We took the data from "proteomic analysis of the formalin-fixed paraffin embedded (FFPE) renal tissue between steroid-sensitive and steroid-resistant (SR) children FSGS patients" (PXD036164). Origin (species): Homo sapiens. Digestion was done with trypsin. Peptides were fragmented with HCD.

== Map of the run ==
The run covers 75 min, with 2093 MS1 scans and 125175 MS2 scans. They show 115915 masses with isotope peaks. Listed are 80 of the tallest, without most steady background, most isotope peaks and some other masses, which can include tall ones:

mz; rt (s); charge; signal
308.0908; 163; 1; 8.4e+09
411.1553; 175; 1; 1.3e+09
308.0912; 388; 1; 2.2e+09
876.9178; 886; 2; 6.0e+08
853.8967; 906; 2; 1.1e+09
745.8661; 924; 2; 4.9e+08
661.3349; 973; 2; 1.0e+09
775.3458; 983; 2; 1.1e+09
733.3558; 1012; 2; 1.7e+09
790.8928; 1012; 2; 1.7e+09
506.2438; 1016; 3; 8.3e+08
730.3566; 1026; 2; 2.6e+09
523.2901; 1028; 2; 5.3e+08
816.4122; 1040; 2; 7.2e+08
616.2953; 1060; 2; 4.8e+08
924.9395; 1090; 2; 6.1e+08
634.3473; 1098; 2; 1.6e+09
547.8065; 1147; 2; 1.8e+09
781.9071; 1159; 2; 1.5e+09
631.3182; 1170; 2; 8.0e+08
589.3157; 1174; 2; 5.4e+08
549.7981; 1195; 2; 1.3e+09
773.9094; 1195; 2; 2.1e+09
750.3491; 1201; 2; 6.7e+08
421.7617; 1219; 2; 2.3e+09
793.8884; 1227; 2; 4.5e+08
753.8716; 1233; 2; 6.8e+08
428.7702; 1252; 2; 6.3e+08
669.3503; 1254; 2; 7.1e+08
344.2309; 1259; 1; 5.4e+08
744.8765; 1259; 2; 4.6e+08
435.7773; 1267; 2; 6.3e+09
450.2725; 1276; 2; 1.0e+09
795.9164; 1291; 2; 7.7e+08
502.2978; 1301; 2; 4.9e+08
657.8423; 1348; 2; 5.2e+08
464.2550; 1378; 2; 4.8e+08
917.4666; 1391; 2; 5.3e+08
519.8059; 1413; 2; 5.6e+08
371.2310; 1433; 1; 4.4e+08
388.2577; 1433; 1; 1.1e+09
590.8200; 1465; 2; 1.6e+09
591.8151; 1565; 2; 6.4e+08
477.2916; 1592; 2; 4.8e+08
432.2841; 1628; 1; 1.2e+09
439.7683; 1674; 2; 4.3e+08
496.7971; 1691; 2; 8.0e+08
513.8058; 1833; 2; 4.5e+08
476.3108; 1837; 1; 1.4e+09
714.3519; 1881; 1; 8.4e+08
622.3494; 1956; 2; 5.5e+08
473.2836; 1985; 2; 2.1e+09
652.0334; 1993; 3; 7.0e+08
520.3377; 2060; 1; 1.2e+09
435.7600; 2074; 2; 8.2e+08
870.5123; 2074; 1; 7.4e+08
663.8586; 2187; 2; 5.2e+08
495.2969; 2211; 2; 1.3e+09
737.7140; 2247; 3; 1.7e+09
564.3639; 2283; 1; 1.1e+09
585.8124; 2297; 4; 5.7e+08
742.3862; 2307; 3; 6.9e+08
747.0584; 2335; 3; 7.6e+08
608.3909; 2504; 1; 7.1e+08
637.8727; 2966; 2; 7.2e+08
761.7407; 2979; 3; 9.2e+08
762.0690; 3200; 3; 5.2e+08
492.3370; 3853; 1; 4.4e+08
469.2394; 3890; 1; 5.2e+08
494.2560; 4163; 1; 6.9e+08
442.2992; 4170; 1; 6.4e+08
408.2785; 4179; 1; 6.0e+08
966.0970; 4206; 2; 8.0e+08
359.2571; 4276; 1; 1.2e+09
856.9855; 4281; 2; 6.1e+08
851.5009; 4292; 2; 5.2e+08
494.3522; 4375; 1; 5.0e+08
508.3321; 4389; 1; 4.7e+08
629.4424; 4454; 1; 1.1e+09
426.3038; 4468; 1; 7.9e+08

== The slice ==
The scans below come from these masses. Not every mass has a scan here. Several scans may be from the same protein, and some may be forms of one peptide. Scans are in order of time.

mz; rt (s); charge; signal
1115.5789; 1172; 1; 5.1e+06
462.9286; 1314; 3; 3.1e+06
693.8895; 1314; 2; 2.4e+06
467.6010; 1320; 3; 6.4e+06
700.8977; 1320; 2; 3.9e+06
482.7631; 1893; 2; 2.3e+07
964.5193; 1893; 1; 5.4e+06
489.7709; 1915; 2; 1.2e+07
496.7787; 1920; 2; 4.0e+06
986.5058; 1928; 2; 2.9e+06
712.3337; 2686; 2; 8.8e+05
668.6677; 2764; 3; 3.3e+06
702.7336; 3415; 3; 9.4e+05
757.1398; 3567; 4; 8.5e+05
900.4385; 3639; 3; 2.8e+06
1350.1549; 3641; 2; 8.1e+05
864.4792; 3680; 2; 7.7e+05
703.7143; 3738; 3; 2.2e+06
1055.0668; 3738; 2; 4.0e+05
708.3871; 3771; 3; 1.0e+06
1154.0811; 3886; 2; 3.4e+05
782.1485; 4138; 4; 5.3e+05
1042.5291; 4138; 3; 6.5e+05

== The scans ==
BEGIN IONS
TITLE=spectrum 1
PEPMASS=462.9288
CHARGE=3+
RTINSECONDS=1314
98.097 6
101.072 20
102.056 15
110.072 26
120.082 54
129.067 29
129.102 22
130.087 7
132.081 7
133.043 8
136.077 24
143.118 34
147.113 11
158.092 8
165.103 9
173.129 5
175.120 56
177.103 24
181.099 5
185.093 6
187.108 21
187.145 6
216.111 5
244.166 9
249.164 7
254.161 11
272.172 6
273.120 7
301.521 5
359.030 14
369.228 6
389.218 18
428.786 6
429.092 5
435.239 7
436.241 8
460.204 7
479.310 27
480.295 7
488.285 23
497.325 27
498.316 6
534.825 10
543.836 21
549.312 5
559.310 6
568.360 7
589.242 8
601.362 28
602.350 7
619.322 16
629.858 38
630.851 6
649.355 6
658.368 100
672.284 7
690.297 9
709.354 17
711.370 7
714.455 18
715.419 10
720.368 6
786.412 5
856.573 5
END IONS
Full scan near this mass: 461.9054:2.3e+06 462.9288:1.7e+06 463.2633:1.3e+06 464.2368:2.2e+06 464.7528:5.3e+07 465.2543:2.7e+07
Leading candidate: AGGDETK[Methyl]LLVVDR (good, 90%)
Labelled peaks: 175.120 [y1], 389.218 [y3], 488.285 [y4], 601.362 [y5], 714.455 [y6], 856.573 [y7], 428.786 [y7++], 479.310 [y8++], 543.836 [y9++], 629.858 [y11++], 658.368 [y12++], 129.067 [b2], 786.412 [b8], 549.312 [b11++], 273.120 [y2-NH3], 534.825 [y9-H2O++], 649.355 [y12-H2O++], 101.072 [a2], 158.092 [a3], 244.166 [int(TK[Methyl])], 102.056 [imm. E]

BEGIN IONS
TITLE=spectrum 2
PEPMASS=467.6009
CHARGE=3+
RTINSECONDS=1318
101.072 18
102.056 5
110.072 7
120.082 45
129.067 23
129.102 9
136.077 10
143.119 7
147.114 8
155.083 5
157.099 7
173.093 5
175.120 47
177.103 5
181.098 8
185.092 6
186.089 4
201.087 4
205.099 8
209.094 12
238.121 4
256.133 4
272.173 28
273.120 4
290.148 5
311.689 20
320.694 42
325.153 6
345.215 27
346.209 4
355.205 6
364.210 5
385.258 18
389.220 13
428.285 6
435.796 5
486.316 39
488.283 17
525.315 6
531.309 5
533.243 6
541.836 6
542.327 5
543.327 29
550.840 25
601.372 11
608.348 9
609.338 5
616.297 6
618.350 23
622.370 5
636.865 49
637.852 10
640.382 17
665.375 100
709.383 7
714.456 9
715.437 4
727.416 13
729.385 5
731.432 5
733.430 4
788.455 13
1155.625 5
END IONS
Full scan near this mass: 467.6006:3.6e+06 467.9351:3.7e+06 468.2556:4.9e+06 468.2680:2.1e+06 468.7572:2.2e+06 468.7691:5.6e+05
Relative to scan 1, this peptide measures about 14.02 Da heavier. Shared peaks include that scan's b2, y1, y3, y4, y5 and y6. Shifted by that mass, divided by the ion's charge: scan 1's y7++ to 435.796, y8++ to 486.316, y9++ to 550.840, y11++ to 636.865, y12++ to 665.375.
Leading candidate: AGGDETK[Dimethyl]LLVVDR (good, 90%)
Labelled peaks: 175.120 [y1], 290.148 [y2], 389.220 [y3], 488.283 [y4], 601.372 [y5], 714.456 [y6], 435.796 [y7++], 486.316 [y8++], 550.840 [y9++], 608.348 [y10++], 636.865 [y11++], 665.375 [y12++], 129.067 [b2], 186.089 [b3], 273.120 [y2-NH3], 541.836 [y9-H2O++], 542.327 [y9-NH3++], 101.072 [a2], 102.056 [imm. E]

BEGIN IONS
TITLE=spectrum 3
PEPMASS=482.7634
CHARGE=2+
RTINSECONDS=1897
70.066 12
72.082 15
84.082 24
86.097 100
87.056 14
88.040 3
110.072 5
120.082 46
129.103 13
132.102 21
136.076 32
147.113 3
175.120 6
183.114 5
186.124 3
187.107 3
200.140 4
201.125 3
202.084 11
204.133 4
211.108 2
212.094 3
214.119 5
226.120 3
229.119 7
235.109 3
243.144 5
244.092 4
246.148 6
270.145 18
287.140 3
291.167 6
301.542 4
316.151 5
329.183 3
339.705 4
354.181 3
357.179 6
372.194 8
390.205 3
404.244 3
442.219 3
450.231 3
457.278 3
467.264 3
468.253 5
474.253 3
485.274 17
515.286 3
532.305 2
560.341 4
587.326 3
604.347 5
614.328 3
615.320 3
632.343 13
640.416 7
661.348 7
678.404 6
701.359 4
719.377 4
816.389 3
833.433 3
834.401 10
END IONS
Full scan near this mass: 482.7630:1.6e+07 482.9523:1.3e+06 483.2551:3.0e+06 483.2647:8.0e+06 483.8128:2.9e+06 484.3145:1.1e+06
Leading candidate: KNELFSNL (firm, 99%)
Labelled peaks: 132.102 [y1], 246.148 [y2], 243.144 [b2], 372.194 [b3], 485.274 [b4], 632.343 [b5], 719.377 [b6], 229.119 [y2-NH3], 316.151 [y3-NH3], 226.120 [b2-NH3], 354.181 [b3-H2O], 467.264 [b4-H2O], 468.253 [b4-NH3], 614.328 [b5-H2O], 615.320 [b5-NH3], 701.359 [b6-H2O], 816.389 [b7-NH3], 457.278 [a4], 604.347 [a5], 202.084 [int(SN)], 235.109 [int(FS)], 244.092 [int(NE)], 357.179 [int(NEL)], 390.205 [int(ELF)], 84.082 [imm. K-NH3], 86.097 [imm. L/I], 87.056 [imm. N], 120.082 [imm. F]

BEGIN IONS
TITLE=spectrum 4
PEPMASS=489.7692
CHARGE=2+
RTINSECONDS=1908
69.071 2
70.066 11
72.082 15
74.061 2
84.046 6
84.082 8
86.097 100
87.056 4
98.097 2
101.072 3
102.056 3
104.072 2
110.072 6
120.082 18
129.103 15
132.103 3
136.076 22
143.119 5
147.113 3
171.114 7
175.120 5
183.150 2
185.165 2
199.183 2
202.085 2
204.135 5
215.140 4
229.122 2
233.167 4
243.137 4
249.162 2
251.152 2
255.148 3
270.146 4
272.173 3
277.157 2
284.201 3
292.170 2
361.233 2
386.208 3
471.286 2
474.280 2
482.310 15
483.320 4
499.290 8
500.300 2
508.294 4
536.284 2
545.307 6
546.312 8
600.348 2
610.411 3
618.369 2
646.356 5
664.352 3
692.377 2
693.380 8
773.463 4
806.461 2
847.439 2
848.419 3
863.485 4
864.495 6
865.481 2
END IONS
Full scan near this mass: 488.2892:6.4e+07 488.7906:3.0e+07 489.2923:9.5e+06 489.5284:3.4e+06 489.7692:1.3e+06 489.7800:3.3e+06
Leading candidate: unassigned

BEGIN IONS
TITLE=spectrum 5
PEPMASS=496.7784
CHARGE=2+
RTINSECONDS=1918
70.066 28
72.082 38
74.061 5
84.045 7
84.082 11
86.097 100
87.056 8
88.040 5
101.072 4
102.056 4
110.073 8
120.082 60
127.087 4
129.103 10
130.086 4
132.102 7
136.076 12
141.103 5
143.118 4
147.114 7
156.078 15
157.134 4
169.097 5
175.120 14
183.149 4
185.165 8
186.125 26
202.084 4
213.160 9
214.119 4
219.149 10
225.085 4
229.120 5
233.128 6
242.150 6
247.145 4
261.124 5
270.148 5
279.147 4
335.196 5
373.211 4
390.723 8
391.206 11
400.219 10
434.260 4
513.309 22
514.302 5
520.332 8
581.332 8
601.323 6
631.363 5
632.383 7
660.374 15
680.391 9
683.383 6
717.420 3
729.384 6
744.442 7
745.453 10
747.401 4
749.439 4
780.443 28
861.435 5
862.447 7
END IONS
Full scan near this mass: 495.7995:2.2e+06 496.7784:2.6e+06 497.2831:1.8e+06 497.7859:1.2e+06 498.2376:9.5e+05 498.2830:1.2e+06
Compared with scan 3, the neutral mass is about 28.03 Da heavier. Recurring here: scan 3's y1. Shifted by that mass: that scan's b3 to 400.219, b4 to 513.309, b5 to 660.374, b6 to 747.401.
Leading candidate: K[Methyl]NE[Methyl]LFSNL (tentative, 50%)
Labelled peaks: 132.102 [y1], 400.219 [b3], 513.309 [b4], 660.374 [b5], 747.401 [b6], 861.435 [b7], 229.120 [y2-NH3], 729.384 [b6-H2O], 86.097 [imm. L/I], 87.056 [imm. N], 120.082 [imm. F]

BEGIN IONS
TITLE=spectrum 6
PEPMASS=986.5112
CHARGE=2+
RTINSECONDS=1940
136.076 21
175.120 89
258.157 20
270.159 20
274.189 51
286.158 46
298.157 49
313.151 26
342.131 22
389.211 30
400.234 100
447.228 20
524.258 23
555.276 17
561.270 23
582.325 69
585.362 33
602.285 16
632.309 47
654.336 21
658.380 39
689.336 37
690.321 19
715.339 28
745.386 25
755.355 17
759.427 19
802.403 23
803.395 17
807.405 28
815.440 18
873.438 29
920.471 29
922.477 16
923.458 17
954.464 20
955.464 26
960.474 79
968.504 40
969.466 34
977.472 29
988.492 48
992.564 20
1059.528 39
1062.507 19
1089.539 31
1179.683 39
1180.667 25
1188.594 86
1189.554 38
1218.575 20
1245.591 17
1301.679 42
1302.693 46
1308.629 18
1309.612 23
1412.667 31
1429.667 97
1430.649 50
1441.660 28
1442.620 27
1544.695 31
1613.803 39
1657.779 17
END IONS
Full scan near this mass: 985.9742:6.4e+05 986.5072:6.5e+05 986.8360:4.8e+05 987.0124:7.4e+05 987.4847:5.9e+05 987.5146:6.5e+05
Leading candidate: LSASPSQIEVSALSSDPQR (firm, 99%)
Labelled peaks: 175.120 [y1], 400.234 [y3], 602.285 [y5], 802.403 [y7], 873.438 [y8], 960.474 [y9], 1059.528 [y10], 1188.594 [y11], 1301.679 [y12], 1613.803 [y15], 807.405 [y15++], 313.151 [int(PSQ)], 555.276 [int(PSQIE)], 1302.693 [y12 iso1]

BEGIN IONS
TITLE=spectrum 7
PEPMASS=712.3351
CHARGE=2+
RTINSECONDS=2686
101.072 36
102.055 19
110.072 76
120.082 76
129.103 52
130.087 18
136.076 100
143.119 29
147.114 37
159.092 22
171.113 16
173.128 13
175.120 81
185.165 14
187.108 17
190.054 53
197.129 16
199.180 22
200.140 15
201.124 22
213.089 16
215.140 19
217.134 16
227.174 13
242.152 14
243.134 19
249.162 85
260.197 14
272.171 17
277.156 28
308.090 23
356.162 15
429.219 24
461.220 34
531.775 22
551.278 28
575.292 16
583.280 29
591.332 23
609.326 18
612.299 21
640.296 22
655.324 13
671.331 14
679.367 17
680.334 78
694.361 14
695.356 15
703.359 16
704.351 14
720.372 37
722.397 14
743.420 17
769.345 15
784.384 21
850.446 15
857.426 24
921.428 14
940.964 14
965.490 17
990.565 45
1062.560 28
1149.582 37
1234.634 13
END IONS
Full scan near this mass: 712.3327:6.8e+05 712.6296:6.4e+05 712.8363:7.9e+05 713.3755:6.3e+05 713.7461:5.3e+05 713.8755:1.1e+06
Leading candidate: [Gln->pyro-Glu]-QFPFHEM[Oxidation]FVSR (firm, 99%)
Labelled peaks: 175.120 [y1], 655.324 [y5], 784.384 [y6], 921.428 [y7], 461.220 [y7++], 583.280 [y9++], 356.162 [b3], 640.296 [b5], 769.345 [b6], 591.332 [y5-CH4SO], 720.372 [y6-CH4SO], 857.426 [y7-CH4SO], 429.219 [y7-CH4SO++], 551.278 [y9-CH4SO++], 612.299 [a5], 680.334 [prec-CH4SO++], 101.072 [imm. Q], 102.055 [imm. E], 110.072 [imm. H], 120.082 [imm. F]

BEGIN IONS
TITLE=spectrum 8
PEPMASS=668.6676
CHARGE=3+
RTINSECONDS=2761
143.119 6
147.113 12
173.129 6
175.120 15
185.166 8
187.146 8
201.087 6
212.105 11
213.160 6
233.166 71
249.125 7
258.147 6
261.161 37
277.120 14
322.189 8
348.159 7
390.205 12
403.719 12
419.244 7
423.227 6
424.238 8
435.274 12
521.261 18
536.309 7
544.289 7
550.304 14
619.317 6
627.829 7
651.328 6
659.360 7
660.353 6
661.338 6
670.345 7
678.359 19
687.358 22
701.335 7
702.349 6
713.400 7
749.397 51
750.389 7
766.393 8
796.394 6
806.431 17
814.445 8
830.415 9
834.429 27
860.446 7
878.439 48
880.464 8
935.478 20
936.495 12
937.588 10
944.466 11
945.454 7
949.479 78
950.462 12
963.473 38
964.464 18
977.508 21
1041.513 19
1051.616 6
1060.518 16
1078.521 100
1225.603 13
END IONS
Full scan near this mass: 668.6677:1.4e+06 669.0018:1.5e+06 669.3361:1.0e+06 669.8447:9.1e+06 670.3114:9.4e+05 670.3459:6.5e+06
Leading candidate: YVRPGGGFEPNFM[Oxidation]LFEK (firm, 99%)
Labelled peaks: 147.113 [y1], 423.227 [y3], 536.309 [y4], 830.415 [y6], 944.466 [y7], 1041.513 [y8], 521.261 [y8++], 419.244 [b3], 687.358 [b7], 834.429 [b8], 963.473 [b9], 1060.518 [b10], 258.147 [y2-H2O], 880.464 [y7-CH4SO], 977.508 [y8-CH4SO], 945.454 [b9-H2O], 806.431 [a8], 935.478 [a9], 212.105 [int(PGG)], 390.205 [int(LFE)]

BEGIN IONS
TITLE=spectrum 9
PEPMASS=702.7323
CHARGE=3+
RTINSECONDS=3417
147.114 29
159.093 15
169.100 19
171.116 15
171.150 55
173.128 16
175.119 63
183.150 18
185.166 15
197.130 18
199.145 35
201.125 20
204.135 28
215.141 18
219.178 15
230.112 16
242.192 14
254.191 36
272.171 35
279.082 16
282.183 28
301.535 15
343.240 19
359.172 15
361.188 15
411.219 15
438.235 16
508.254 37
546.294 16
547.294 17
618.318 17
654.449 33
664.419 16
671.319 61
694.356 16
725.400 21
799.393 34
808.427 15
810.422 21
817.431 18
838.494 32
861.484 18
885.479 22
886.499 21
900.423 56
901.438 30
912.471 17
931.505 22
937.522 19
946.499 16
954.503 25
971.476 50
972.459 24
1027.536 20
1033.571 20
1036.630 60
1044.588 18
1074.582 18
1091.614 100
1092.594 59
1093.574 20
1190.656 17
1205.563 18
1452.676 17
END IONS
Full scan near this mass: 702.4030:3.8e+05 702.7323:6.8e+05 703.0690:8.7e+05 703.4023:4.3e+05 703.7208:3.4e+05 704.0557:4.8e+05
Leading candidate: VVLSK[Methyl]LPIGDVATQYFADR (fair, 80%)
Labelled peaks: 175.119 [y1], 361.188 [y3], 508.254 [y4], 671.319 [y5], 900.423 [y7], 971.476 [y8], 954.503 [y17++], 199.145 [b2], 654.449 [b6], 1036.630 [b10], 171.150 [a2]

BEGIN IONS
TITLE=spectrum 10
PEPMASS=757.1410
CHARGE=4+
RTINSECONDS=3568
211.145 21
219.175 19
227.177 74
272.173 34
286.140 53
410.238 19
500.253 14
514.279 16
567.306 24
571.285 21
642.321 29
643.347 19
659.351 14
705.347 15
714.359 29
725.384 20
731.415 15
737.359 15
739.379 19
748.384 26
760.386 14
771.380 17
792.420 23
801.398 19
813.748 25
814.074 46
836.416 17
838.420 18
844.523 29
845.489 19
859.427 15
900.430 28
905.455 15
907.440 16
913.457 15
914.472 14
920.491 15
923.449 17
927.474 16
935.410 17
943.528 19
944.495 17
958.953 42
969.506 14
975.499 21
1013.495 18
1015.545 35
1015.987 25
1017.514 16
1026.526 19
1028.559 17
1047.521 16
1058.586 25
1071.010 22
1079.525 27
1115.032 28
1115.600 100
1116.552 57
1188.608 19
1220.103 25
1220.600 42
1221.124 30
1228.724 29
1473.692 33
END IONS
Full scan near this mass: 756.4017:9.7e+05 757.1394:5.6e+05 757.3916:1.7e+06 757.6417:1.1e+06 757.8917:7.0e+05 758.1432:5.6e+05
Leading candidate: LLASSDPLAQIAEDKPYAELWM[Oxidation]GTHPR (good, 90%)
Labelled peaks: 272.173 [y2], 567.306 [y5], 900.430 [y7], 1013.495 [y8], 1473.692 [y12], 737.359 [y12++], 801.398 [y13++], 923.449 [y15++], 958.953 [y16++], 1079.525 [y18++], 1115.032 [y19++], 1220.103 [y21++], 813.748 [y21+++], 227.177 [b2], 836.416 [y7-CH4SO], 1047.521 [y18-CH4SO++], 1071.010 [y18-NH3++], 1221.124 [b22-H2O++], 410.238 [int(PLAQ)], 500.253 [int(AELW)], 1220.600 [y21++ iso1]

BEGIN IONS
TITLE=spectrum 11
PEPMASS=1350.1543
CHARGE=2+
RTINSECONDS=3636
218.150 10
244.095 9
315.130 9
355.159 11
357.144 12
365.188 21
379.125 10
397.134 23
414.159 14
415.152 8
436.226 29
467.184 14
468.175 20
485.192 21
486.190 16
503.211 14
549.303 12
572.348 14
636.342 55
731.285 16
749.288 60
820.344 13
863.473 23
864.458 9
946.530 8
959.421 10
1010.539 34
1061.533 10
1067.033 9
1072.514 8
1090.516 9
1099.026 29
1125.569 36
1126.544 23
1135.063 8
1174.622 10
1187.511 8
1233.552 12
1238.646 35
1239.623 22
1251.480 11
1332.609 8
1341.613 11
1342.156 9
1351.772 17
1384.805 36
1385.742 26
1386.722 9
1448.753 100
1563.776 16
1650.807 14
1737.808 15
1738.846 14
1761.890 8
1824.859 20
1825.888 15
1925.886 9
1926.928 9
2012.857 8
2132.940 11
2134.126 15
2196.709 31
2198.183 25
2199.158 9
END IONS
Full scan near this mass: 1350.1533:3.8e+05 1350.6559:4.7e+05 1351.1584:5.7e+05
Leading candidate: QDSTAPSSTSSSDPILDFNISLAM[Oxidation]AK (good, 90%)
Labelled peaks: 218.150 [y2], 365.188 [y3], 436.226 [y4], 549.303 [y5], 636.342 [y6], 863.473 [y8], 1010.539 [y9], 1125.569 [y10], 1238.646 [y11], 1448.753 [y13], 1099.026 [y21++], 244.095 [b2], 503.211 [b5], 1251.480 [b13], 1090.516 [y21-NH3++], 414.159 [b4-H2O], 415.152 [b4-NH3], 485.192 [b5-H2O], 486.190 [b5-NH3], 2132.940 [b21-H2O], 1341.613 [prec-NH3++]

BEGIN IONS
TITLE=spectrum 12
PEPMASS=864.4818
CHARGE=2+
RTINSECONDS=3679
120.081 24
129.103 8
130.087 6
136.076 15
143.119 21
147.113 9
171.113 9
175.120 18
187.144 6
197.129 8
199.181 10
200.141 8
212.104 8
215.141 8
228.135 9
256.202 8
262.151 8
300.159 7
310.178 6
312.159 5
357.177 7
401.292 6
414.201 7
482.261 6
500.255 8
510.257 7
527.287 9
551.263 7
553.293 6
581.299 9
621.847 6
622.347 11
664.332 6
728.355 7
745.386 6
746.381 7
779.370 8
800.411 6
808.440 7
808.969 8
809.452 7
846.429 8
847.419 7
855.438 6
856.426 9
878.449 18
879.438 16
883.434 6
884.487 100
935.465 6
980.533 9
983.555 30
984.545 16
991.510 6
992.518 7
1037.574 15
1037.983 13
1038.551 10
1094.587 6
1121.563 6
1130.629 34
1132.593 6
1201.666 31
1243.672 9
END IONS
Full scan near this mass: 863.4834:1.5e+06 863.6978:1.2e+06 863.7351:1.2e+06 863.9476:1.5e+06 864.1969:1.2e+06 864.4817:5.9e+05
Leading candidate: GIENLAFVPSSPDILR (firm, 99%)
Labelled peaks: 175.120 [y1], 401.292 [y3], 884.487 [y8], 983.555 [y9], 1130.629 [y10], 1201.666 [y11], 171.113 [b2], 300.159 [b3], 414.201 [b4], 527.287 [b5], 745.386 [b7], 510.257 [b5-NH3], 581.299 [b6-NH3], 728.355 [b7-NH3], 143.119 [a2], 197.129 [int(VP)], 200.141 [int(NL-CO)], 228.135 [int(NL)], 357.177 [int(IEN)], 120.081 [imm. F]

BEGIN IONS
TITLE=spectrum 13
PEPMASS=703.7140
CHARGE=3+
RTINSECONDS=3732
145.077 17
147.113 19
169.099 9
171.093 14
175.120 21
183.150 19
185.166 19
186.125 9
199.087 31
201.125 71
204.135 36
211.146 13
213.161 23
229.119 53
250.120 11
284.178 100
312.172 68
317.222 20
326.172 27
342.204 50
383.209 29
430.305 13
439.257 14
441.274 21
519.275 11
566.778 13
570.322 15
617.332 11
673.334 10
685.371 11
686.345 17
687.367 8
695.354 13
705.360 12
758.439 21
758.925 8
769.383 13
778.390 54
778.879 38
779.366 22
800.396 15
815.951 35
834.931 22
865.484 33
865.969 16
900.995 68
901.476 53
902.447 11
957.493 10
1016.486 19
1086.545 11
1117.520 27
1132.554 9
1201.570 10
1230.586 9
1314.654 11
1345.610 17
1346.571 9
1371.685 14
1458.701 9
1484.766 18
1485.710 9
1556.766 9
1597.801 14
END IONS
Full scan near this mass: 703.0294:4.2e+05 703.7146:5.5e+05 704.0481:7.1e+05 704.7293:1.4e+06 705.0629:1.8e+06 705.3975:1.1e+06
Leading candidate: DILVLPLDLTDTGSHEAATK (firm, 99%)
Labelled peaks: 147.113 [y1], 519.275 [y5], 800.396 [y8], 1016.486 [y10], 1117.520 [y11], 1230.586 [y12], 1345.610 [y13], 1458.701 [y14], 778.390 [y15++], 834.931 [y16++], 229.119 [b2], 342.204 [b3], 441.274 [b4], 769.383 [y15-H2O++], 201.125 [a2], 326.172 [int(PLD)], 439.257 [int(LPLD)]

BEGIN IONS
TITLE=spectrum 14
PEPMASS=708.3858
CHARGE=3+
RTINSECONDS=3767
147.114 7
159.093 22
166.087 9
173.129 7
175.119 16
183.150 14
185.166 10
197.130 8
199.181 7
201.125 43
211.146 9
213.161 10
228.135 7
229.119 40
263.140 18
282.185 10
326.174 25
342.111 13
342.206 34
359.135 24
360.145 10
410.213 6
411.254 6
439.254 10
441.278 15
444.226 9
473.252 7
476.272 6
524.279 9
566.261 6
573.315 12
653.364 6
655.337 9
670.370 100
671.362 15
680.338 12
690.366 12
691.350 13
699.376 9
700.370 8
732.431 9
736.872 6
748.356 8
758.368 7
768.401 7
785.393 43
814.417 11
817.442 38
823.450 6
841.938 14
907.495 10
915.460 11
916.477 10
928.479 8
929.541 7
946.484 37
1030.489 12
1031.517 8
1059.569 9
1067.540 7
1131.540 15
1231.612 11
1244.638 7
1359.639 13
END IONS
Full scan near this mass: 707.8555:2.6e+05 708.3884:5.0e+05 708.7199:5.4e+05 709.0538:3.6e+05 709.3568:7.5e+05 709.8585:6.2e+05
Compared with scan 13, this peptide measures about 14.02 Da heavier. Shared peaks include that scan's b2, b3, b4 and y1. Shifted by that mass, divided by the ion's charge: scan 13's y8 to 814.417, y10 to 1030.489, y11 to 1131.540, y13 to 1359.639, y15++ to 785.393.
Leading candidate: DILVLPLDLTDTGSHE[Methyl]AATK (fair, 75%)
Labelled peaks: 147.114 [y1], 814.417 [y8], 915.460 [y9], 1030.489 [y10], 1131.540 [y11], 566.261 [y11++], 1244.638 [y12], 1359.639 [y13], 680.338 [y13++], 736.872 [y14++], 785.393 [y15++], 841.938 [y16++], 229.119 [b2], 342.206 [b3], 441.278 [b4], 201.125 [a2], 326.174 [int(PLD)], 655.337 [int(PLDLTD)]

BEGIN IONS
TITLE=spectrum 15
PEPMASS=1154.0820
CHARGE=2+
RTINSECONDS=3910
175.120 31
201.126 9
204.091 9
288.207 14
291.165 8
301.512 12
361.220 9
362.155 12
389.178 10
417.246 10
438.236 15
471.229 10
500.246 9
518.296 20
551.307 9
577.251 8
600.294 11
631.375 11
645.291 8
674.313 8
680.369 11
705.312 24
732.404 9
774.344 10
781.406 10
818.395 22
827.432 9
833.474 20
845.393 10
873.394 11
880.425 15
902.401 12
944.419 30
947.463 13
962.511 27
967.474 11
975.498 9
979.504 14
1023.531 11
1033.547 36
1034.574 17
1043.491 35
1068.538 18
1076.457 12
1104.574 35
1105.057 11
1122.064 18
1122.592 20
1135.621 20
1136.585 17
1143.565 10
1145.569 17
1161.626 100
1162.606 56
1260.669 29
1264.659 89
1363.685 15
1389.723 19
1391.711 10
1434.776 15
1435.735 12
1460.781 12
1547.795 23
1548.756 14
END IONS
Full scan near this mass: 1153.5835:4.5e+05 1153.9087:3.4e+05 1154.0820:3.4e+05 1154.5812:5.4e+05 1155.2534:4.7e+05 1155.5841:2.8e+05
Leading candidate: VPM[Oxidation]GSGQEAAVPVTWTEIFSGK (good, 90%)
Labelled peaks: 291.165 [y3], 438.236 [y4], 680.369 [y6], 781.406 [y7], 967.474 [y8], 1068.538 [y9], 1264.659 [y11], 1434.776 [y13], 873.394 [b9], 944.419 [b10], 1043.491 [b11], 880.425 [b10-CH4SO], 1145.569 [prec-NH3++]

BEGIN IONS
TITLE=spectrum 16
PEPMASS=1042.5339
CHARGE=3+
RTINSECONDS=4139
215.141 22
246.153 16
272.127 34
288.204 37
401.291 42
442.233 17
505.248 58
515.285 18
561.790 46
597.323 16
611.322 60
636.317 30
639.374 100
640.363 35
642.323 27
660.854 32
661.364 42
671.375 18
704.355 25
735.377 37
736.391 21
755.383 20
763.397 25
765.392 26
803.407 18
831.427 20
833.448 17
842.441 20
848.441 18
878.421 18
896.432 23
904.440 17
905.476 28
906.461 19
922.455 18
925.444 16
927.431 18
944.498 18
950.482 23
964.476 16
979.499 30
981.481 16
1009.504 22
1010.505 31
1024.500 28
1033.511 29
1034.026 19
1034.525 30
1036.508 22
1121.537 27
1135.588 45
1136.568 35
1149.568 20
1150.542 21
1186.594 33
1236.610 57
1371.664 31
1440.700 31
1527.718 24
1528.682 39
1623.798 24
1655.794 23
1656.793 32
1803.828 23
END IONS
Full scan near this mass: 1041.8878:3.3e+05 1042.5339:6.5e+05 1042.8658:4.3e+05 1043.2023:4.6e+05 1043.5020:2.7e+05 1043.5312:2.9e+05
Leading candidate: AAELGAELGAQAISHLEEVSDEGIVAM[Oxidation]ATAR (good, 90%)
Labelled peaks: 246.153 [y2], 636.317 [y6], 735.377 [y7], 905.476 [y9], 1034.525 [y10], 1149.568 [y11], 1236.610 [y12], 922.455 [y17++], 272.127 [b3], 442.233 [b5], 755.383 [b8], 831.427 [b17++], 1440.700 [b29++], 1036.508 [prec-H2O+++]

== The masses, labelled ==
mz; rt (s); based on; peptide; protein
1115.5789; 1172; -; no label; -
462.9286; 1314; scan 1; AGGDETK[Methyl]LLVVDR; NHERF1
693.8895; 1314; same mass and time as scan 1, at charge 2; AGGDETK[Methyl]LLVVDR; NHERF1
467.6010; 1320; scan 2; AGGDETK[Dimethyl]LLVVDR; NHERF1
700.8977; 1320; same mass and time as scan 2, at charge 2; AGGDETK[Dimethyl]LLVVDR; NHERF1
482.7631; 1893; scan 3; KNELFSNL; NHERF1
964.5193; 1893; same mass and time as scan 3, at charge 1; KNELFSNL; NHERF1
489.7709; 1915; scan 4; no label; -
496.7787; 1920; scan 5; K[Methyl]NE[Methyl]LFSNL (uncertain); NHERF1, if the peptide is right
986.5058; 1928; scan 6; LSASPSQIEVSALSSDPQR; SLCO4C1
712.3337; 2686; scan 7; [Gln->pyro-Glu]-QFPFHEM[Oxidation]FVSR; TBC1D10A
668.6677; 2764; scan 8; YVRPGGGFEPNFM[Oxidation]LFEK; GPX1
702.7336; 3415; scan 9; VVLSK[Methyl]LPIGDVATQYFADR (uncertain); CCT7, if the peptide is right
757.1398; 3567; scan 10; LLASSDPLAQIAEDKPYAELWM[Oxidation]GTHPR; MPI
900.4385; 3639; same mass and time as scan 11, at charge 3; QDSTAPSSTSSSDPILDFNISLAM[Oxidation]AK; NHERF1
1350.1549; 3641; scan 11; QDSTAPSSTSSSDPILDFNISLAM[Oxidation]AK; NHERF1
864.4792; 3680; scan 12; GIENLAFVPSSPDILR; SLCO4C1
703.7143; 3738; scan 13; DILVLPLDLTDTGSHEAATK; DHRS7
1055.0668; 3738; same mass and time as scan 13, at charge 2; DILVLPLDLTDTGSHEAATK; DHRS7
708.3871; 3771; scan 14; DILVLPLDLTDTGSHE[Methyl]AATK (uncertain); DHRS7, if the peptide is right
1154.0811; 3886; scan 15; VPM[Oxidation]GSGQEAAVPVTWTEIFSGK; PTPN23
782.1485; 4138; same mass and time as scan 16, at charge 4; AAELGAELGAQAISHLEEVSDEGIVAM[Oxidation]ATAR; AMDHD1
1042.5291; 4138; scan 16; AAELGAELGAQAISHLEEVSDEGIVAM[Oxidation]ATAR; AMDHD1

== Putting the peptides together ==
- Scans 1, 2, 3 and 11: 3 peptides of Na(+)/H(+) exchange regulatory cofactor NHE-RF1 (NHERF1, O14745). These scans cover residues 221-233, 306-331 and 351-358 of its 358 residues. Scan 5 may belong here too.
- Scans 6 and 12: 2 peptides of Solute carrier organic anion transporter family member 4C1 (SLCO4C1, Q6ZQN7). These scans cover residues 6-21 and 23-41 of its 724 residues.